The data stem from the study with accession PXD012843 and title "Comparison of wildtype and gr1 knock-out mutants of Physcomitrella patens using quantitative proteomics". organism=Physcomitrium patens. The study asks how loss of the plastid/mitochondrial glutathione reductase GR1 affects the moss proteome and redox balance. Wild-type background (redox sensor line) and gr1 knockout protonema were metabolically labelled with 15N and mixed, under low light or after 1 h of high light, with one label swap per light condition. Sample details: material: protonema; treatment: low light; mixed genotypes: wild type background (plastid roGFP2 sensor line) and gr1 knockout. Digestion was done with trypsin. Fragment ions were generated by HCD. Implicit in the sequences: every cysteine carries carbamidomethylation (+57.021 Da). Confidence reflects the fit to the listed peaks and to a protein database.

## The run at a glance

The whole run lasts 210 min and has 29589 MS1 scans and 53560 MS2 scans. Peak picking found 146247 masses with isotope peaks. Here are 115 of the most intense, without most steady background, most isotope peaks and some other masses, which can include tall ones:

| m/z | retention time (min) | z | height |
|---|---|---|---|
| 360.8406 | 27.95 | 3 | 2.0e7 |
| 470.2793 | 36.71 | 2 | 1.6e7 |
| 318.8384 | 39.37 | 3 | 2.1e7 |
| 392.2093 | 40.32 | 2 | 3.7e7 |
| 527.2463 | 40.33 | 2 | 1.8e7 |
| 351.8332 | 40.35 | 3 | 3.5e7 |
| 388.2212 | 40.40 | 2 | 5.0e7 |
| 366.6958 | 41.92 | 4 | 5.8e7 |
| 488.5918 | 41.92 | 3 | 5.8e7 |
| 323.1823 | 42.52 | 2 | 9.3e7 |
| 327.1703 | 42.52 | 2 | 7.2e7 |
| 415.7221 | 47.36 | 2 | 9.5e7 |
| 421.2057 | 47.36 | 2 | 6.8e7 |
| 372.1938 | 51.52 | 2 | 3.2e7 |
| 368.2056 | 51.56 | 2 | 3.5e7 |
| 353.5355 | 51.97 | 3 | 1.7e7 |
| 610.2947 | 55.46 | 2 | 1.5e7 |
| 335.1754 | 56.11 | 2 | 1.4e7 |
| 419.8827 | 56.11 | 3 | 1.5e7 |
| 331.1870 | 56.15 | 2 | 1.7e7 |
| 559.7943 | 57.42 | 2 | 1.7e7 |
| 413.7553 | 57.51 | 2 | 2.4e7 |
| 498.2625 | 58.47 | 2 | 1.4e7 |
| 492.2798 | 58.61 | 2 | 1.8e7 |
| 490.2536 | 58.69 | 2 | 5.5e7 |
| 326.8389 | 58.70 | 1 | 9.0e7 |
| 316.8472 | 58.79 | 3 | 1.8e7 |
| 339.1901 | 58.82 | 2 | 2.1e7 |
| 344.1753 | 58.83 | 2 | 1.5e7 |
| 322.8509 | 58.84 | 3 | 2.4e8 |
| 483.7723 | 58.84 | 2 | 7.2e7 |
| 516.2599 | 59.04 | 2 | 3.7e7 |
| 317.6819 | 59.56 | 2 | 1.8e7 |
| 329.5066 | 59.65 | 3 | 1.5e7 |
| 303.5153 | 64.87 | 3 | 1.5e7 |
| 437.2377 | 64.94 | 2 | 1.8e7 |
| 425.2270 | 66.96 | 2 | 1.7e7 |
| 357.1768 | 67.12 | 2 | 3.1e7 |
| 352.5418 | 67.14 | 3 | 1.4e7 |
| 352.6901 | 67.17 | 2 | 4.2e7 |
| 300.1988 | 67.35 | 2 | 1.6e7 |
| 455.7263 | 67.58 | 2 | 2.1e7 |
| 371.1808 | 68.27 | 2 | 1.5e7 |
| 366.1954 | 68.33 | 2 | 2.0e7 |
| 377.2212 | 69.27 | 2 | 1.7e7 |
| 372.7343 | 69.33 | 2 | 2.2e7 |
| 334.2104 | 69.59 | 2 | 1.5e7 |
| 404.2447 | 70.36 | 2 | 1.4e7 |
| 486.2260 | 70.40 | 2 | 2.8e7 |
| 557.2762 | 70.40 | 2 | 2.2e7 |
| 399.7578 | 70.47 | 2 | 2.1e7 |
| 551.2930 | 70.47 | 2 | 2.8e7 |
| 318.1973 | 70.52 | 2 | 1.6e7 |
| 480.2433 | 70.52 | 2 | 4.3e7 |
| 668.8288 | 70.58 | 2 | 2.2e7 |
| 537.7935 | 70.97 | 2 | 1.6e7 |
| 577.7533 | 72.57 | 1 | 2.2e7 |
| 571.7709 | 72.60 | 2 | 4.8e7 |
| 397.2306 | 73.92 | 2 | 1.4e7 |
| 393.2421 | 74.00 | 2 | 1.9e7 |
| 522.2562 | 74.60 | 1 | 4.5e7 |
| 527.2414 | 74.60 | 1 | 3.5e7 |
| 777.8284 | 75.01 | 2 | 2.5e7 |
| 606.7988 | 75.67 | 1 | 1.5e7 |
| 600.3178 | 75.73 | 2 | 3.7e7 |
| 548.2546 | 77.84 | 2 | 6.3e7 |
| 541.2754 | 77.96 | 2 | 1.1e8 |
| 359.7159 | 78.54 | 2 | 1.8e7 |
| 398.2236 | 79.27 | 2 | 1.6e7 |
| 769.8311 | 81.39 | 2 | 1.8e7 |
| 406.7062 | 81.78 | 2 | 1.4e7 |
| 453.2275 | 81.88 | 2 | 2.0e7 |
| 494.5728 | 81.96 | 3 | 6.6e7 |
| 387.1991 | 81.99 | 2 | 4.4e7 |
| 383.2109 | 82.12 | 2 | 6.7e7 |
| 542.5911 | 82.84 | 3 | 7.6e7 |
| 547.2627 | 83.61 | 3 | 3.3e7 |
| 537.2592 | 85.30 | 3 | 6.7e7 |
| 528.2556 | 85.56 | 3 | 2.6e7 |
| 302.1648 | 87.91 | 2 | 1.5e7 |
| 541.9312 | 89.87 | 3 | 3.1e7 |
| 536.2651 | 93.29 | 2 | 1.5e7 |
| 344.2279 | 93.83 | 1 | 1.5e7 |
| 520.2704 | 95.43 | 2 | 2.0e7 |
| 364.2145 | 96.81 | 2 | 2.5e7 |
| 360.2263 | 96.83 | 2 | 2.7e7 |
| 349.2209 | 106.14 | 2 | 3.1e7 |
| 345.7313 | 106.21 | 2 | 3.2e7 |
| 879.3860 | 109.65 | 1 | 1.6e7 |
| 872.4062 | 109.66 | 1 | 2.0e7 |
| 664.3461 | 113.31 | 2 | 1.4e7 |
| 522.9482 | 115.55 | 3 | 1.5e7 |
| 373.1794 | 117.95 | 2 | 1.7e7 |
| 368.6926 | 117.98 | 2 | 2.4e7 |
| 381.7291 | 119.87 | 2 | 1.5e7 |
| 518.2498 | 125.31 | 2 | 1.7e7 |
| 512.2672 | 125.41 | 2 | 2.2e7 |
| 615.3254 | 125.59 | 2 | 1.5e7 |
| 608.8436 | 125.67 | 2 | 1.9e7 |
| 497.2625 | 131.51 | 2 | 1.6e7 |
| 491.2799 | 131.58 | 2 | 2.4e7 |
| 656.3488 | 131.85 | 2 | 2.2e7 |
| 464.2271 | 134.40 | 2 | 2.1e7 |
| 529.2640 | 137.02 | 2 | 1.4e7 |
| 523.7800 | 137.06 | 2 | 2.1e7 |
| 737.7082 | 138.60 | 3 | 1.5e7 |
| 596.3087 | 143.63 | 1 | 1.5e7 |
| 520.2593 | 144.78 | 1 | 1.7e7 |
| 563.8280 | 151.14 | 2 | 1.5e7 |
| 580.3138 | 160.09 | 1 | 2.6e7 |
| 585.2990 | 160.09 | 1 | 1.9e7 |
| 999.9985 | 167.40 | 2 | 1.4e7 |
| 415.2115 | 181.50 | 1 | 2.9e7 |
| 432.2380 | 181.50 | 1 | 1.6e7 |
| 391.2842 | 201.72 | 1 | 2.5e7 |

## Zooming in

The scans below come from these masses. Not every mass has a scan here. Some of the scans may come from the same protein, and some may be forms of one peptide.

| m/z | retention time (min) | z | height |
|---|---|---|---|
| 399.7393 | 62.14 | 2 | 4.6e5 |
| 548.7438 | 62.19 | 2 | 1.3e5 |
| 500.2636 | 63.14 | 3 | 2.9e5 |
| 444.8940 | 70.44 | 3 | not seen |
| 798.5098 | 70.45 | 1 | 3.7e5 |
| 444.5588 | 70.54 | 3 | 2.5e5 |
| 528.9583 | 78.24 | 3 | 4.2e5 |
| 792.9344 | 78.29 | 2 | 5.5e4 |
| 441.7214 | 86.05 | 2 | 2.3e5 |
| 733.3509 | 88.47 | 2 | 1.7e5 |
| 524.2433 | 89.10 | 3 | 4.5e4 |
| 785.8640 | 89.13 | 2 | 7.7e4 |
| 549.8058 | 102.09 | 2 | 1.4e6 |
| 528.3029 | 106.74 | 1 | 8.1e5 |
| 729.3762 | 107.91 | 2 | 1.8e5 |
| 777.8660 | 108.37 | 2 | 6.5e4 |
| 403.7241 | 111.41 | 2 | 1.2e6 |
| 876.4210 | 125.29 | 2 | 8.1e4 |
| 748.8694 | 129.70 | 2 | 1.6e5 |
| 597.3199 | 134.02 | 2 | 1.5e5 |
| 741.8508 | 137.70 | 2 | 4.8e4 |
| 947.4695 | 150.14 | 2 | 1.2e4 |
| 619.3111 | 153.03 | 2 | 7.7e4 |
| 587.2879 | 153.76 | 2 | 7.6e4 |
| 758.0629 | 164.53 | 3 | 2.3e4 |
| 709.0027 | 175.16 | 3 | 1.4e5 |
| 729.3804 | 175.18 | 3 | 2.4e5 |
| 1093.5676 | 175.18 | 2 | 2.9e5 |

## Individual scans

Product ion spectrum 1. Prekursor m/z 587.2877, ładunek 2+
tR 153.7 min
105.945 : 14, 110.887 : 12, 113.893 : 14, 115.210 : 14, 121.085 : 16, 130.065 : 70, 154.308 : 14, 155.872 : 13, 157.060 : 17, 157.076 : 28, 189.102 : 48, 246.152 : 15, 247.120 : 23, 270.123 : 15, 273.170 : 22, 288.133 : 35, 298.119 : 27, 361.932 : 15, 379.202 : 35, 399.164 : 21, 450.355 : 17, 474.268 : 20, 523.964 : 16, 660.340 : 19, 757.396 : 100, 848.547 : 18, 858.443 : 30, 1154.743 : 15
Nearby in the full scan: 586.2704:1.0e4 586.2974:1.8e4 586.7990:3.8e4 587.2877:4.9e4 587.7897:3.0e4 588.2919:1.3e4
Potential peptides: {"EWTPWDIAR": 0.99}
Identified fragments:
- 757.396: y(6)
- 288.133: a(2)
- 379.202: y(6)(2+)
- 858.443: y(7)
- 298.119: b(2)-H2O
- 399.164: b(3)-H2O
- 474.268: y(4)
- 660.340: y(5)
- 246.152: y(2)

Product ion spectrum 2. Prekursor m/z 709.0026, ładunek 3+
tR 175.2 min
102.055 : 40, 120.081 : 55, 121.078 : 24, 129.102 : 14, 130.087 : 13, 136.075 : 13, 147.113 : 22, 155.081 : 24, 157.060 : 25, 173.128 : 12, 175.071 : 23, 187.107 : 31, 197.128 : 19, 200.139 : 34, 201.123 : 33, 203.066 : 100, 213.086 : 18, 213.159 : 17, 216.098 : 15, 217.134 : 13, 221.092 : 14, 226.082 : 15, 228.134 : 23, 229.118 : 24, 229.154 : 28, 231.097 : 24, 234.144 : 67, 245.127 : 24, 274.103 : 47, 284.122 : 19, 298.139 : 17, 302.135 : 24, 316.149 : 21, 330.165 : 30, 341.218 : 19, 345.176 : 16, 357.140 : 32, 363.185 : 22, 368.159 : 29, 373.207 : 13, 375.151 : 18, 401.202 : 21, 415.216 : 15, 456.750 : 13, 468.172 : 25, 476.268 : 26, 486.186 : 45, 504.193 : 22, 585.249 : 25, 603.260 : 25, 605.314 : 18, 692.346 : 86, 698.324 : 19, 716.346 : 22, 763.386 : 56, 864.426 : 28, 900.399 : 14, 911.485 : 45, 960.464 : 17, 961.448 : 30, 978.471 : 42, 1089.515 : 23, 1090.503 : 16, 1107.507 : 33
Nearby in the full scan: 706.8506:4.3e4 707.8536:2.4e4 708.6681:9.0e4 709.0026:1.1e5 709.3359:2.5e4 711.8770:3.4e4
Potential peptides: {"SDATEVLSDVENTASELESK selected as M+1": 0.99}
Identified fragments:
- 203.066: b(2)
- 692.346: y(6)
- 234.144: y(2)
- 763.386: y(7)
- 274.103: b(3)
- 486.186: b(5)-H2O
- 978.471: y(9)
- 102.055: immonium E
- 1107.507: y(10)
- 201.123: int LS
- 357.140: b(4)-H2O
- 330.165: int TEV
- 961.448: y(18)(2+)
- 864.426: y(8)
- 476.268: y(4)
- 603.260: b(6)
- 585.249: b(6)-H2O
- 229.118: int EV
- 302.135: int ATE
- 231.097: int TE
- 175.071: a(2)
- 1089.515: y(10)-H2O
- 147.113: y(1)
- 363.185: y(3)
- 716.346: b(7)
- 504.193: b(5)
- 316.149: int LSD
- 401.202: int ATEV
- 698.324: b(7)-H2O
- 284.122: int ATE-H2O
- 375.151: b(4)
- 605.314: y(5)
- 213.086: int TE-H2O
- 213.159: int VL
- 960.464: y(9)-H2O
- 298.139: int LSD-H2O
- 1090.503: y(10)-NH3
- 345.176: y(3)-H2O
- 216.098: int NT
- 415.216: int VLSD
- 900.399: b(9)-H2O
- 129.102: y(1)-H2O
- 130.087: y(1)-NH3
- 173.128: int LS-CO

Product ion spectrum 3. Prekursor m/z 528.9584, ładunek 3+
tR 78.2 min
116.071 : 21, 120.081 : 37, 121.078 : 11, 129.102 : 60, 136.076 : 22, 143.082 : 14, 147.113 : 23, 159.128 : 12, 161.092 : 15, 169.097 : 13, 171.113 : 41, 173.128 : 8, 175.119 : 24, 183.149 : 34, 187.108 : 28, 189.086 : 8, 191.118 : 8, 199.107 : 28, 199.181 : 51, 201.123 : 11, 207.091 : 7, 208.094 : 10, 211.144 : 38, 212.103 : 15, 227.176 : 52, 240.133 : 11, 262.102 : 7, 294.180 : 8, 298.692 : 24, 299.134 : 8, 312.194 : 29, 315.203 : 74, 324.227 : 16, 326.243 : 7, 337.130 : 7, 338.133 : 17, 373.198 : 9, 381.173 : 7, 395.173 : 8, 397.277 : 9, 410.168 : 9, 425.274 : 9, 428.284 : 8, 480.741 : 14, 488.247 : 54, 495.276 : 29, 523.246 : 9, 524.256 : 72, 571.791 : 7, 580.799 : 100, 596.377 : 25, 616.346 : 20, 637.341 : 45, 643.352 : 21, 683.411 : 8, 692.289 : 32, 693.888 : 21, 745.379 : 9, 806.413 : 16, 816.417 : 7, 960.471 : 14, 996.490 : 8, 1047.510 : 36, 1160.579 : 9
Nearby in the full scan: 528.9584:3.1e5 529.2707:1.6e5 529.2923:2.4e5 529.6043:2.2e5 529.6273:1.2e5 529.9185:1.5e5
Potential peptides: {"TPLIISGSAEKPSER": 0.99}
Identified fragments:
- 580.799: y(11)(2+)
- 524.256: y(10)(2+)
- 488.247: y(4)
- 637.341: y(12)(2+)
- 171.113: a(2)
- 1047.510: y(10)
- 495.276: y(14)(3+)
- 312.194: b(3)
- 199.107: b(2)
- 175.119: y(1)
- 693.888: y(13)(2+)
- 616.346: y(5)
- 324.227: int PLI
- 480.741: y(9)(2+)
- 960.471: y(9)
- 745.379: y(6)
- 425.274: b(4)
- 397.277: a(4)
- 1160.579: y(11)
- 373.198: y(6)(2+)
- 294.180: b(3)-H2O
- 571.791: y(11)-H2O(2+)
- 816.417: y(7)

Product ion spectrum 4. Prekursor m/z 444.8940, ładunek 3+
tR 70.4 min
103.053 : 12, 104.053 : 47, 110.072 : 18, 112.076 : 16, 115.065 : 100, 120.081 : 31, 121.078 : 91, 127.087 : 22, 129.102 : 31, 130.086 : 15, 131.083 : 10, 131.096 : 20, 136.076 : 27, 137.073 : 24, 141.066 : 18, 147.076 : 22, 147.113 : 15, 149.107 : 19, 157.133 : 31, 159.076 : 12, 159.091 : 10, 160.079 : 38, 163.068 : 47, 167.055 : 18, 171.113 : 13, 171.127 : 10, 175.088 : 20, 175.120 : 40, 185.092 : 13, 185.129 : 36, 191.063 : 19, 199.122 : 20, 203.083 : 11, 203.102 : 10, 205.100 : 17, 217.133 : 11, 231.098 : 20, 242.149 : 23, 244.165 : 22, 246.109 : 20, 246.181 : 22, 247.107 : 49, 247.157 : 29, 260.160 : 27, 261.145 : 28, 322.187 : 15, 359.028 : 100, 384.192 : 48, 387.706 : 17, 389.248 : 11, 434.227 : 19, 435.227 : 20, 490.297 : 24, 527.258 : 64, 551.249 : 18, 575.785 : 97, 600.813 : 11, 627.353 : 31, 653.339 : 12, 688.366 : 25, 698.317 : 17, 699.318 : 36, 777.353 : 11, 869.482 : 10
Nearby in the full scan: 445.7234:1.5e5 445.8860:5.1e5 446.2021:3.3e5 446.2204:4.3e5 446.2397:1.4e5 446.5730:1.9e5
Potential peptides: {"MTTEELHTTIR selected as M+1": 0.90}
Identified fragments:
- 104.053: immonium M
- 175.120: y(1)
- 627.353: y(5)
- 490.297: y(4)
- 110.072: immonium H
- 205.100: a(2)
- 389.248: y(3)
- 600.813: y(10)(2+)
- 869.482: y(7)

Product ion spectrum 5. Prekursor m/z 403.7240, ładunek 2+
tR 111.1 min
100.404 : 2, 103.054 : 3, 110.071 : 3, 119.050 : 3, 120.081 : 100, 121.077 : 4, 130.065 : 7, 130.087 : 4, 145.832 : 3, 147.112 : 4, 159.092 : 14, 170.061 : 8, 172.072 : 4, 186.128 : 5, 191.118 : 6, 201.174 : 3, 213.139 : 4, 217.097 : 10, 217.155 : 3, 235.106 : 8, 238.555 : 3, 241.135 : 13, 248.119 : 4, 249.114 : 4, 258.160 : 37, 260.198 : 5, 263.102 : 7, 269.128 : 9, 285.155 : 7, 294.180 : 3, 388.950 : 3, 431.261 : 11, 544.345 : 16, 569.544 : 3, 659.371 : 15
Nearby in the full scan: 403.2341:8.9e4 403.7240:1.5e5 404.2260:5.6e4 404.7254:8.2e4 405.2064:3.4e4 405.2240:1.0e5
Potential peptides: {"FDIGNLK": 0.98}
Identified fragments:
- 120.081: immonium F
- 544.345: y(5)
- 659.371: y(6)
- 431.261: y(4)
- 235.106: a(2)
- 285.155: int IGN
- 263.102: b(2)
- 260.198: y(2)
- 147.112: y(1)
- 172.072: int GN
- 130.087: y(1)-NH3

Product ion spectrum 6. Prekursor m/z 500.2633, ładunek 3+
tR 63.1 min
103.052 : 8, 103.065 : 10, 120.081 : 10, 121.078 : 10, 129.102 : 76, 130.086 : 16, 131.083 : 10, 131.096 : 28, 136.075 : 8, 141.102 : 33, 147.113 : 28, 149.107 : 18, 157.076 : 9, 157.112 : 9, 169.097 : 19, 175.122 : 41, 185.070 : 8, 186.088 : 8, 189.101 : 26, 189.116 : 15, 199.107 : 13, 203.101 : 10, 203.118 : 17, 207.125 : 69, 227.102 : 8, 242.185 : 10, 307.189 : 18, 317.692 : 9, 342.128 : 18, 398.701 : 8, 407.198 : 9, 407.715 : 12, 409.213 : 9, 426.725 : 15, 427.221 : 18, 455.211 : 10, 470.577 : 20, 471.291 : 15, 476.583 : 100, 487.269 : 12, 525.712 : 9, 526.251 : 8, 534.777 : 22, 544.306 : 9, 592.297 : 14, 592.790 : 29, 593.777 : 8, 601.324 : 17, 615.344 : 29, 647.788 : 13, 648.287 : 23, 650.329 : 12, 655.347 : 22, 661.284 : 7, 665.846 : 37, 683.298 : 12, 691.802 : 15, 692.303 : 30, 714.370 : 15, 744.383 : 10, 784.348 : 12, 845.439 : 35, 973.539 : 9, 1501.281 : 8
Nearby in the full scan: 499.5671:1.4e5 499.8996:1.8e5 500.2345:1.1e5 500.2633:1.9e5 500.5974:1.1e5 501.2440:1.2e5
Potential peptides: {"APEDIKTEGSPNLK": 0.99}
Identified fragments:
- 476.583: y(13)(3+)
- 129.102: y(1)-H2O
- 665.846: y(12)(2+)
- 845.439: y(8)
- 141.102: a(2)
- 615.344: y(6)
- 147.113: y(1)
- 169.097: b(2)
- 342.128: int PED
- 601.324: y(11)(2+)
- 130.086: y(1)-NH3
- 471.291: y(4)
- 714.370: y(13)(2+)
- 487.269: y(9)(2+)
- 242.185: y(2)-H2O
- 455.211: int PEDI
- 744.383: y(7)
- 973.539: y(9)
- 526.251: b(5)

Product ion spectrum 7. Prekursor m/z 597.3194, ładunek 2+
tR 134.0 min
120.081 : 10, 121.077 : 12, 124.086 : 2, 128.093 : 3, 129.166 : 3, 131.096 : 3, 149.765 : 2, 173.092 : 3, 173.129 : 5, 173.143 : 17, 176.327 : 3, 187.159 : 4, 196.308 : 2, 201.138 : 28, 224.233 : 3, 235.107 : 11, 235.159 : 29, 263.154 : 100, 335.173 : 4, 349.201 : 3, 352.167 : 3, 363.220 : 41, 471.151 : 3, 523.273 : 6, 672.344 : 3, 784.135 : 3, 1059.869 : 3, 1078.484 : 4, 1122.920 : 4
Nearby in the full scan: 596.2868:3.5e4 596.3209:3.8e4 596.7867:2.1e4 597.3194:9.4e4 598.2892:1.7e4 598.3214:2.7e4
Potential peptides: no reliable match

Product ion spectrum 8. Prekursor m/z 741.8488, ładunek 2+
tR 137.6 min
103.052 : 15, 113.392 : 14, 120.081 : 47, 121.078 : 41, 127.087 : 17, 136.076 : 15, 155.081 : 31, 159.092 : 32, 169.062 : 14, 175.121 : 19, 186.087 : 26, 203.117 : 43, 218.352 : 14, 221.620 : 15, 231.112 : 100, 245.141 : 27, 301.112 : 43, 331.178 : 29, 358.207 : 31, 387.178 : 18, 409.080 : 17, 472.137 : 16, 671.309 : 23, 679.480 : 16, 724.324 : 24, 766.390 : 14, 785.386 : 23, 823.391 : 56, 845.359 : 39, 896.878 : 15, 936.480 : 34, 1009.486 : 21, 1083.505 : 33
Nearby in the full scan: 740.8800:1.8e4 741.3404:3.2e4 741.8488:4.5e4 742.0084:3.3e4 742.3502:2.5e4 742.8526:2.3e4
Potential peptides: {"GQDVM[+15.9949]IVDEFTGR": 0.99}
Identified fragments:
- 823.391: y(7)
- 120.081: immonium F
- 301.112: b(3)
- 936.480: y(8)
- 1083.505: y(9)
- 186.087: b(2)
- 724.324: y(6)
- 175.121: y(1)
- 169.062: b(2)-NH3

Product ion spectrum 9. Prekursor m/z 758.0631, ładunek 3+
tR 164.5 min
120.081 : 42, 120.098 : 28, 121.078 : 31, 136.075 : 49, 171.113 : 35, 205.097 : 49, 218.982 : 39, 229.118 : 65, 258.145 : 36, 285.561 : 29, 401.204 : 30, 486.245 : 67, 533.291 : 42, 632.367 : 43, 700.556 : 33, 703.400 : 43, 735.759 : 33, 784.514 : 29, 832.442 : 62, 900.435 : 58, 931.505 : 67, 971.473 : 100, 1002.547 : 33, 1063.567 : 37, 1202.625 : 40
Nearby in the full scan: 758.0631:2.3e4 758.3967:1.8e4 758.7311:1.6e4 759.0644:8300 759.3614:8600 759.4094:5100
Potential peptides: {"KAETEAAAGAAVEAAVEAVTGVEK": 0.90}
Identified fragments:
- 971.473: b(11)
- 486.245: b(11)(2+)
- 931.505: y(9)
- 229.118: int VE
- 832.442: y(8)
- 900.435: b(10)
- 632.367: y(6)
- 703.400: y(7)
- 533.291: y(5)
- 1202.625: y(12)
- 258.145: y(2)-H2O
- 171.113: int AV
- 1002.547: y(10)
- 401.204: int EAVT

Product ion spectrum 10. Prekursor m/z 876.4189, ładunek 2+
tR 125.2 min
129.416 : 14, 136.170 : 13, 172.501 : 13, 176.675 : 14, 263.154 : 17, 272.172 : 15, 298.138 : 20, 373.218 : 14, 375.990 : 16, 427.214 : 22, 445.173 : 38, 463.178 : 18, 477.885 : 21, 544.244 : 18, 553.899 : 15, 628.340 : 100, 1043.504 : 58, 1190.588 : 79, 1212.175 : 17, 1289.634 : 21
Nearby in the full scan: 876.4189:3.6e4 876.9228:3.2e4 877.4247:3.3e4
Potential peptides: {"ESVM[+15.9949]VFSDNVPGTTPR": 0.90}
Identified fragments:
- 628.340: y(6)
- 1190.588: y(11)
- 1043.504: y(10)
- 445.173: b(4)-H2O
- 1289.634: y(12)
- 298.138: b(3)-H2O
- 463.178: b(4)
- 544.244: b(5)-H2O
- 272.172: y(2)
- 373.218: y(3)

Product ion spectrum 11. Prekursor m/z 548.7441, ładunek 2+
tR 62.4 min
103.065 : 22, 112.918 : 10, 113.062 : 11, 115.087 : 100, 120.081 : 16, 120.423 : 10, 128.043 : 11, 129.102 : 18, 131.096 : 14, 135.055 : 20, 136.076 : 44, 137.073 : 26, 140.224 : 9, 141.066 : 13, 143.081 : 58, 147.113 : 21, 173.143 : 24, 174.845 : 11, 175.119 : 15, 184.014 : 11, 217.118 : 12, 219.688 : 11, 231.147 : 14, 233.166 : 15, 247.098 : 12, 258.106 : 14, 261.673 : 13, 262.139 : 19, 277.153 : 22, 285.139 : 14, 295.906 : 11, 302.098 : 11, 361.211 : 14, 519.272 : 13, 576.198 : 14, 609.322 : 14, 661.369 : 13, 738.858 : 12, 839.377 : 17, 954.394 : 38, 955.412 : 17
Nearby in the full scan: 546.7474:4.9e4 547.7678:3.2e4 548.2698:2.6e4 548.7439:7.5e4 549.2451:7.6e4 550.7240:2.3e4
Potential peptides: {"AADDDTFVDK": 0.99}
Identified fragments:
- 115.087: a(2)
- 143.081: b(2)
- 954.394: y(8)
- 147.113: y(1)
- 262.139: y(2)
- 129.102: y(1)-H2O
- 839.377: y(7)
- 120.081: immonium F
- 361.211: y(3)
- 258.106: b(3)
- 609.322: y(5)
- 302.098: int ADD

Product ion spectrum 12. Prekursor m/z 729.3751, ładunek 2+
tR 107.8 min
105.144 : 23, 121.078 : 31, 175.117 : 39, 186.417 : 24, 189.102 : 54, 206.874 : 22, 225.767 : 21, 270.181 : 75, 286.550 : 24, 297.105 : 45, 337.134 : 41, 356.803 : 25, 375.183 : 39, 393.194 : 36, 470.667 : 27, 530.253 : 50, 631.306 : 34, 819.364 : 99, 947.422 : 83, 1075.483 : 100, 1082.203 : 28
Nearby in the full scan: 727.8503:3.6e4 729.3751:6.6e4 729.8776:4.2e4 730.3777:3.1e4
Potential peptides: {"VGLIQQGMTPEER": 0.99}
Identified fragments:
- 1075.483: y(9)
- 819.364: y(7)
- 947.422: y(8)
- 270.181: b(3)
- 530.253: y(4)
- 175.117: y(1)
- 631.306: y(5)

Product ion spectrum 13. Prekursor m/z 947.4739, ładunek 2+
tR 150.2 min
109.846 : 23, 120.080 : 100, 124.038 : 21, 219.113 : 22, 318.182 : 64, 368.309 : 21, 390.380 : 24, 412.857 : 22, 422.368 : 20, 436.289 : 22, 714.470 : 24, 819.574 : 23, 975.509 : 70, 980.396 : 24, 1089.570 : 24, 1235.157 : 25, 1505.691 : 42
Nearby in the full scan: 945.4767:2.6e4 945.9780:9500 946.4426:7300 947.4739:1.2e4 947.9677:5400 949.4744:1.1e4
Potential peptides: {"GIFAGTEENPEFLNEVK": 0.85}
Identified fragments:
- 120.080: immonium F
- 975.509: y(8)
- 318.182: b(3)
- 1505.691: y(13)
- 1089.570: y(9)
- 219.113: int FA

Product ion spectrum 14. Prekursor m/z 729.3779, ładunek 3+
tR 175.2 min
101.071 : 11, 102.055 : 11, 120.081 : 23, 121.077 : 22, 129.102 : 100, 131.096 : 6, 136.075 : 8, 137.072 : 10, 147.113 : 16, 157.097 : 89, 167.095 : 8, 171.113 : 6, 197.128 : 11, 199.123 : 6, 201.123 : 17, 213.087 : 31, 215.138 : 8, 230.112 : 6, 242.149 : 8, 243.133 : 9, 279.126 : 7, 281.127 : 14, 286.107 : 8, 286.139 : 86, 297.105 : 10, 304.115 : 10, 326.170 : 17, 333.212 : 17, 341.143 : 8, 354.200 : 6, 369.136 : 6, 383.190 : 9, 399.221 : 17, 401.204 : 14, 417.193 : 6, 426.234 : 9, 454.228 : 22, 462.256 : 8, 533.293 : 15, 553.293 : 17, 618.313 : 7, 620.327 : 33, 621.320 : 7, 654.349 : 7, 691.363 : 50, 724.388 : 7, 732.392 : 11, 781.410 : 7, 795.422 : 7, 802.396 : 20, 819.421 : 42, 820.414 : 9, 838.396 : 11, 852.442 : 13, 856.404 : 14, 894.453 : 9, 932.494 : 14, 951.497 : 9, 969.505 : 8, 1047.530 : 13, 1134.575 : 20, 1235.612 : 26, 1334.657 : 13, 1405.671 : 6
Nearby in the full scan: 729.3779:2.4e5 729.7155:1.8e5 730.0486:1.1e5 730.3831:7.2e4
Potential peptides: {"GVELPDLGAVTSDIQASAESVK": 0.99}
Identified fragments:
- 129.102: a(2)
- 157.097: b(2)
- 286.139: b(3)
- 691.363: y(7)
- 819.421: y(8)
- 620.327: y(6)
- 213.087: int PD
- 1235.612: y(12)
- 454.228: int PDLGA
- 802.396: y(8)-NH3
- 1134.575: y(11)
- 399.221: b(4)
- 333.212: y(3)
- 201.123: int VT
- 326.170: int LPD
- 147.113: y(1)
- 533.293: y(5)
- 932.494: y(9)
- 401.204: y(8)-H2O(2+)
- 1047.530: y(10)
- 852.442: b(9)
- 101.071: immonium Q
- 102.055: immonium E
- 304.115: int TSD
- 243.133: int EL
- 894.453: y(18)(2+)
- 383.190: int PDLG
- 242.149: int IQ
- 215.138: int EL-CO
- 462.256: y(4)
- 618.313: y(12)(2+)
- 781.410: b(8)
- 724.388: b(7)
- 230.112: int ASA
- 171.113: int LG

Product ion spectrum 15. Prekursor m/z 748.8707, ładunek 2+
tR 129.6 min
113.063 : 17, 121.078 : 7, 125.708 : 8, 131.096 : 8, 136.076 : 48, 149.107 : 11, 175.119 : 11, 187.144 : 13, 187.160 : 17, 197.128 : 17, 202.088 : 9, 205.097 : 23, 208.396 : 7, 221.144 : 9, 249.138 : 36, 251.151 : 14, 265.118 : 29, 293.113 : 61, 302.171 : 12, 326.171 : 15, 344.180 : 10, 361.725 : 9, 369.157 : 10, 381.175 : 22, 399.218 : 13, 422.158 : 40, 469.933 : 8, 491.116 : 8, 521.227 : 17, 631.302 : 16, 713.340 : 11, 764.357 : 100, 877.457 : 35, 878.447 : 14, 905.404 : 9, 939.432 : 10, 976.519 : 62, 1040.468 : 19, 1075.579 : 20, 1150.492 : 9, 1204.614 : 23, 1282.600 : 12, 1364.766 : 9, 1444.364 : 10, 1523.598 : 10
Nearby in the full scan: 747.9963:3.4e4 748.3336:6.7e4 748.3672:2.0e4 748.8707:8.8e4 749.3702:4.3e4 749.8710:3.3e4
Potential peptides: {"YEEVVIPEAYER": 0.99}
Identified fragments:
- 764.357: y(6)
- 976.519: y(8)
- 293.113: b(2)
- 136.076: immonium Y
- 422.158: b(3)
- 877.457: y(7)
- 265.118: a(2)
- 1204.614: y(10)
- 1075.579: y(9)
- 521.227: b(4)
- 175.119: y(1)

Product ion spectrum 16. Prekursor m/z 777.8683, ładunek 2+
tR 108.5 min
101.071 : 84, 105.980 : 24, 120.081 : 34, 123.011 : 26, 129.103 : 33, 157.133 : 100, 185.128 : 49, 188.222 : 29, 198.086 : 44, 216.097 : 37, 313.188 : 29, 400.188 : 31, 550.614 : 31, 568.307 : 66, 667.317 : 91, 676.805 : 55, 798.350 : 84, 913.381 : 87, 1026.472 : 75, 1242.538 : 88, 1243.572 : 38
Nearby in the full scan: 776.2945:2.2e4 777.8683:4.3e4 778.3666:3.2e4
Potential peptides: {"AIQSELDMSYNQR": 0.99}
Identified fragments:
- 157.133: a(2)
- 667.317: y(5)
- 1242.538: y(10)
- 913.381: y(7)
- 798.350: y(6)
- 101.071: immonium Q
- 1026.472: y(8)
- 676.805: y(11)-H2O(2+)
- 185.128: b(2)
- 198.086: int QS-H2O
- 216.097: int QS
- 400.188: y(3)-NH3
- 313.188: b(3)

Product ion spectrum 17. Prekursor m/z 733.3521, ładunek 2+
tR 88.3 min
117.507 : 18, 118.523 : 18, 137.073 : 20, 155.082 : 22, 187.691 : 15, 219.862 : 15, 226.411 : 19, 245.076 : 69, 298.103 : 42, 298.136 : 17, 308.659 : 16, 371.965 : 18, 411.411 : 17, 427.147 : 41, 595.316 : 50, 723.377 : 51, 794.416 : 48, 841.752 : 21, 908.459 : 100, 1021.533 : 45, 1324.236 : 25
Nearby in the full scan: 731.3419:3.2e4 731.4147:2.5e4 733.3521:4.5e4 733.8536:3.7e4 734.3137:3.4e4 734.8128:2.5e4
Potential peptides: {"EADELNAQTGYVR": 0.90}
Identified fragments:
- 908.459: y(8)
- 245.076: int DE
- 723.377: y(6)
- 595.316: y(5)
- 794.416: y(7)
- 1021.533: y(9)
- 298.103: b(3)-H2O
- 427.147: b(4)-H2O

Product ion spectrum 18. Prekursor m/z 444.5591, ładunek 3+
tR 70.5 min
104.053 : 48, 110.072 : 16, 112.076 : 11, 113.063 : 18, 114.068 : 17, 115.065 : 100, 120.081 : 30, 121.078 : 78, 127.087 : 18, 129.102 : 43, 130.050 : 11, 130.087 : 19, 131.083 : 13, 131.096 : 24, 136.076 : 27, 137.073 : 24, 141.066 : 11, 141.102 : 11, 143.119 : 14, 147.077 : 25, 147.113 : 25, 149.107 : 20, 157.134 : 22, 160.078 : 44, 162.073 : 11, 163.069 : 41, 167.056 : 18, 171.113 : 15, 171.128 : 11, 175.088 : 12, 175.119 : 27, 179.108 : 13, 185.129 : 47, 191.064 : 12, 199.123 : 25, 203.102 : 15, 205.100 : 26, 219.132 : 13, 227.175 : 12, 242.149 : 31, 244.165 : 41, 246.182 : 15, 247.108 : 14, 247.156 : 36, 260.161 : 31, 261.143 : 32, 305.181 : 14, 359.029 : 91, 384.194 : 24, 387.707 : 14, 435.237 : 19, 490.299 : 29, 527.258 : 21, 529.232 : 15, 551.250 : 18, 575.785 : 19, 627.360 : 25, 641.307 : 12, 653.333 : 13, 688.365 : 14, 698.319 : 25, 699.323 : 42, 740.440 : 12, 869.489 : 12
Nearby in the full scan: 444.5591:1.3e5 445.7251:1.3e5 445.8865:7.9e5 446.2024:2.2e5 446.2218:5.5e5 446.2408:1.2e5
Potential peptides: {"MTTEELHTTIR": 0.85}
Identified fragments:
- 104.053: immonium M
- 490.299: y(4)
- 175.119: y(1)
- 205.100: a(2)
- 627.360: y(5)
- 110.072: immonium H
- 305.181: y(5)-H2O(2+)
- 869.489: y(7)
- 740.440: y(6)

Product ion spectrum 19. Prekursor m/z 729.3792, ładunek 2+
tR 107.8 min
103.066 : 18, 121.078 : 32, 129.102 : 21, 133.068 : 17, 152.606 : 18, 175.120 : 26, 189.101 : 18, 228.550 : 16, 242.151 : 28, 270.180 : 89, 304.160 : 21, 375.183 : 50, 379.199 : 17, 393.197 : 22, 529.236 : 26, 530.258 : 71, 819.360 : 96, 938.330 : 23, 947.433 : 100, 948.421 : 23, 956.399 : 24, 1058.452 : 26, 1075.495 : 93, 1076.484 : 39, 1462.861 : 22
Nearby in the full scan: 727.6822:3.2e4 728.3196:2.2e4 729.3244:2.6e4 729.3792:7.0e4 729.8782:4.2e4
The same precursor as scan 12 and at about the same time. Shared peaks include that scan's b(3), y(1), y(4), y(7), y(8) and y(9).
Potential peptides: {"VGLIQQGMTPEER": 0.99}
Identified fragments:
- 947.433: y(8)
- 819.360: y(7)
- 1075.495: y(9)
- 270.180: b(3)
- 530.258: y(4)
- 242.151: int IQ
- 175.120: y(1)
- 1058.452: y(9)-NH3
- 529.236: y(9)-H2O(2+)
- 129.102: a(2)
- 304.160: y(2)

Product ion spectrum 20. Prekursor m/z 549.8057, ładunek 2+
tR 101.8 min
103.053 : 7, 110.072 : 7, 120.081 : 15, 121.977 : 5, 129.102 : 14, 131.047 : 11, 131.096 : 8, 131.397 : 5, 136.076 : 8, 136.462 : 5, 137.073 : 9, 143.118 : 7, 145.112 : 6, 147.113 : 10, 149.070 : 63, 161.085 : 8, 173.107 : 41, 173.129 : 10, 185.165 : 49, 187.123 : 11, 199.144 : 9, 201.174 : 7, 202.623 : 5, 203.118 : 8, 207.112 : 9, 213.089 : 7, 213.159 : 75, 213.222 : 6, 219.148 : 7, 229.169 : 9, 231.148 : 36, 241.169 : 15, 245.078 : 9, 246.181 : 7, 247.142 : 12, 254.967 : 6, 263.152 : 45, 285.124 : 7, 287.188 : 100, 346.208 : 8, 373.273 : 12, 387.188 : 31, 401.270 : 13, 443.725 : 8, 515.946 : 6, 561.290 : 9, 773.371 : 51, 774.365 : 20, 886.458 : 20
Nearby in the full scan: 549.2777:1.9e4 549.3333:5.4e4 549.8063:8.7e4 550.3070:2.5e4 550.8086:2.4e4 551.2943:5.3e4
Potential peptides: {"VLLPDEGEVK": 0.98}
Identified fragments:
- 213.159: b(2)
- 773.371: y(7)
- 185.165: a(2)
- 387.188: y(7)(2+)
- 886.458: y(8)
- 129.102: y(1)-H2O
- 147.113: y(1)
- 561.290: y(5)
- 443.725: y(8)(2+)
- 246.181: y(2)

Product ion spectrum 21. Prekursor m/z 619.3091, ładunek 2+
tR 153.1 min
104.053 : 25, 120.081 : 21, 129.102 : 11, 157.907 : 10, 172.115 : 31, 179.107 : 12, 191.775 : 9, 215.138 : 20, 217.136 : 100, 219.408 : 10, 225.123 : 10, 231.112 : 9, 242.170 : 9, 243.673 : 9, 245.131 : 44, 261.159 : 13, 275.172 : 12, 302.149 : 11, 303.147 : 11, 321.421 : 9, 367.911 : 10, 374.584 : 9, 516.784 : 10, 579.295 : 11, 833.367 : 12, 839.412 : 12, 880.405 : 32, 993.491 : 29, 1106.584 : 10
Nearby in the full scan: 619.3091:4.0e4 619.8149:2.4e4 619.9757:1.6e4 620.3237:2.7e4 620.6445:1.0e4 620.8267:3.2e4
Potential peptides: {"MLLDDVFEQK": 0.45, "MILDDVFEQK": 0.45}
The I/L forms fit the peaks equally well.
Identified fragments for the first candidate:
- 217.136: a(2)
- 245.131: b(2)
- 880.405: y(7)
- 993.491: y(8)
- 104.053: immonium M
- 120.081: immonium F
- 275.172: y(2)
- 129.102: y(1)-H2O
- 1106.584: y(9)

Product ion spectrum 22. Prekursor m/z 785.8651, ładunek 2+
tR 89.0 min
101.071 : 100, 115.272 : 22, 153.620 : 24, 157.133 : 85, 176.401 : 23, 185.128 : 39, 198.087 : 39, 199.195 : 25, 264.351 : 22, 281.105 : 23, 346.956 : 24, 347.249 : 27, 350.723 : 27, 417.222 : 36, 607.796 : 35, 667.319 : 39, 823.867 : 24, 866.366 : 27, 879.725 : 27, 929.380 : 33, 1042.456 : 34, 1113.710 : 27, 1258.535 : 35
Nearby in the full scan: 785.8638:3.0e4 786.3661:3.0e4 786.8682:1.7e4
Against scan 16, this peptide measures about 15.99 Da heavier. Recurring here: scan 16's b(2) and y(5). Moved by the same mass: scan 16's y(7) to 929.380, y(8) to 1042.456, y(10) to 1258.535.
Potential peptides: {"AIQSELDM[+15.9949]SYNQR": 0.99}
Identified fragments:
- 101.071: immonium Q
- 157.133: a(2)
- 667.319: y(5)
- 185.128: b(2)
- 417.222: y(3)
- 1258.535: y(10)
- 1042.456: y(8)
- 929.380: y(7)

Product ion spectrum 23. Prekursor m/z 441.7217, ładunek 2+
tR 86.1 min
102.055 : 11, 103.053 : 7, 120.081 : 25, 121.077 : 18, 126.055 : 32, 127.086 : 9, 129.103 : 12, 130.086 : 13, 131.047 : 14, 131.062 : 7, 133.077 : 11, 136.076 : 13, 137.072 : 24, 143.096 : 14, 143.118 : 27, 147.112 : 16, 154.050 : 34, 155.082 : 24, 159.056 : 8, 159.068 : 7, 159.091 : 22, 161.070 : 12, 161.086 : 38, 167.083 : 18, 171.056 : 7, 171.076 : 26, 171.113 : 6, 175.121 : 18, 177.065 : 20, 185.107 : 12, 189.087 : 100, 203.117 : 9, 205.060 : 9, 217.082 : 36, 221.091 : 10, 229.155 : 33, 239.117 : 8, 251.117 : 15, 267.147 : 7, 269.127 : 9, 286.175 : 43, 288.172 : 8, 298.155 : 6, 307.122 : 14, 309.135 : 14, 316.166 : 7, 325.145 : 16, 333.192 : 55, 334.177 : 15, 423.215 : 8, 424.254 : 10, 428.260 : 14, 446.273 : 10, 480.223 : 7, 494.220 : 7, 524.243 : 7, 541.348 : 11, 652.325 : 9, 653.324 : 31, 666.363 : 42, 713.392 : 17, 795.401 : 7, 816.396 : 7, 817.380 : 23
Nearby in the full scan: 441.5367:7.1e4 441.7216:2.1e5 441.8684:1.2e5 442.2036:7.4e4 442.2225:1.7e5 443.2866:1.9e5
Potential peptides: {"SEGYIWK": 0.98}
Identified fragments:
- 189.087: a(2)
- 333.192: y(2)
- 666.363: y(5)
- 217.082: b(2)
- 159.091: immonium W
- 147.112: y(1)
- 334.177: int GYI
- 136.076: immonium Y
- 130.086: y(1)-NH3
- 129.103: y(1)-H2O
- 102.055: immonium E
- 446.273: y(3)
- 316.166: y(2)-NH3
- 795.401: y(6)

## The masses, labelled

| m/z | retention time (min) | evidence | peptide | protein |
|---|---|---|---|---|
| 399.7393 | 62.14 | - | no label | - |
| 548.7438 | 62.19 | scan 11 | AADDDTFVDK | Rhodanese domain-containing protein (A9SUK7) |
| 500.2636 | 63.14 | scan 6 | APEDIKTEGSPNLK | Rhodanese domain-containing protein (A9SUK7) |
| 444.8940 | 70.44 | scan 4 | MTTEELHTTIR selected as M+1 | Glucose-6-phosphate 1-dehydrogenase (A0A2K1IG21) |
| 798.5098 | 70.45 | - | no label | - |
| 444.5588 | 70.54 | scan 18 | MTTEELHTTIR | Glucose-6-phosphate 1-dehydrogenase (A0A2K1IG21) |
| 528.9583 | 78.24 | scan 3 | TPLIISGSAEKPSER | Protein translocase subunit SecA (A0A2K1IU82) |
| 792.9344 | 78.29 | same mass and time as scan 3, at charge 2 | TPLIISGSAEKPSER | Protein translocase subunit SecA (A0A2K1IU82) |
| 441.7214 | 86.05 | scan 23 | SEGYIWK | Glucose-6-phosphate 1-dehydrogenase (A0A2K1IG21) |
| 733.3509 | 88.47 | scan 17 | EADELNAQTGYVR | Glucose-6-phosphate 1-dehydrogenase (A0A2K1IG21) |
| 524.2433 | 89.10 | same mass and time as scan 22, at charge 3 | AIQSELDM[+15.9949]SYNQR | Glucose-6-phosphate 1-dehydrogenase (A0A2K1IG21) |
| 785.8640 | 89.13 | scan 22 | AIQSELDM[+15.9949]SYNQR | Glucose-6-phosphate 1-dehydrogenase (A0A2K1IG21) |
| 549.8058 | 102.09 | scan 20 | VLLPDEGEVK | Rhodanese domain-containing protein (A9SUK7) |
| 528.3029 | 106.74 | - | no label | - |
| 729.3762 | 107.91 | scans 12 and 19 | VGLIQQGMTPEER | Protein translocase subunit SecA (A0A2K1IU82) |
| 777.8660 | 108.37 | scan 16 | AIQSELDMSYNQR | Glucose-6-phosphate 1-dehydrogenase (A0A2K1IG21) |
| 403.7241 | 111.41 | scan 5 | FDIGNLK | Rhodanese domain-containing protein (A9SUK7) |
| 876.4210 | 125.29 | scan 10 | ESVM[+15.9949]VFSDNVPGTTPR | Band 7 domain-containing protein (A9TYQ6) |
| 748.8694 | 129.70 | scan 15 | YEEVVIPEAYER | Glucose-6-phosphate 1-dehydrogenase (A0A2K1IG21) |
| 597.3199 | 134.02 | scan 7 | no label | - |
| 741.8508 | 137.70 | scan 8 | GQDVM[+15.9949]IVDEFTGR | Protein translocase subunit SecA (A0A2K1IU82) |
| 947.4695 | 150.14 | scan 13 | GIFAGTEENPEFLNEVK | Rhodanese domain-containing protein (A0A2K1JBZ1) |
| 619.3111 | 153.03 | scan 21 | MLLDDVFEQK (I or L uncertain) | a variant or close relative of Band 7 domain-containing protein (A9TYQ6) |
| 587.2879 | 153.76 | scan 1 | EWTPWDIAR | Rhodanese domain-containing protein (A0A2K1JBZ1) |
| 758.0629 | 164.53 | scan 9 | KAETEAAAGAAVEAAVEAVTGVEK | Nop domain-containing protein (A0A2K1JUQ8) |
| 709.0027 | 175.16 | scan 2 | SDATEVLSDVENTASELESK selected as M+1 | Rhodanese domain-containing protein (A9SUK7) |
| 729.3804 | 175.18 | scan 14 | GVELPDLGAVTSDIQASAESVK | Rhodanese domain-containing protein (A9SUK7) |
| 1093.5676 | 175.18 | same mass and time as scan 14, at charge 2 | GVELPDLGAVTSDIQASAESVK | Rhodanese domain-containing protein (A9SUK7) |

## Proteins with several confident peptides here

- Scans 1 and 13: 2 peptides of Rhodanese domain-containing protein (LOC112292707, A0A2K1JBZ1). These scans cover residues 135-143 and 151-167 of its 241 residues.
- Scans 2, 5, 6, 11, 14 and 20: 6 peptides of Rhodanese domain-containing protein (LOC112287651, A9SUK7). These scans cover residues 174-187, 199-208, 275-281, 374-383, 423-444 and 485-504 of its 567 residues.
- Scans 3, 8, 12 and 19: 3 peptides of Protein translocase subunit SecA (LOC112273257, A0A2K1IU82). These scans cover residues 304-316, 371-385 and 461-473 of its 1086 residues.
- Scans 4, 15, 16, 17, 18, 22 and 23: 5 peptides of Glucose-6-phosphate 1-dehydrogenase (LOC112276726, A0A2K1IG21). These scans cover residues 75-85, 415-439 and 491-510 of its 514 residues.
- Scans 10 and 21: 2 peptides of Band 7 domain-containing protein (LOC112293933, A9TYQ6) or of its close relatives.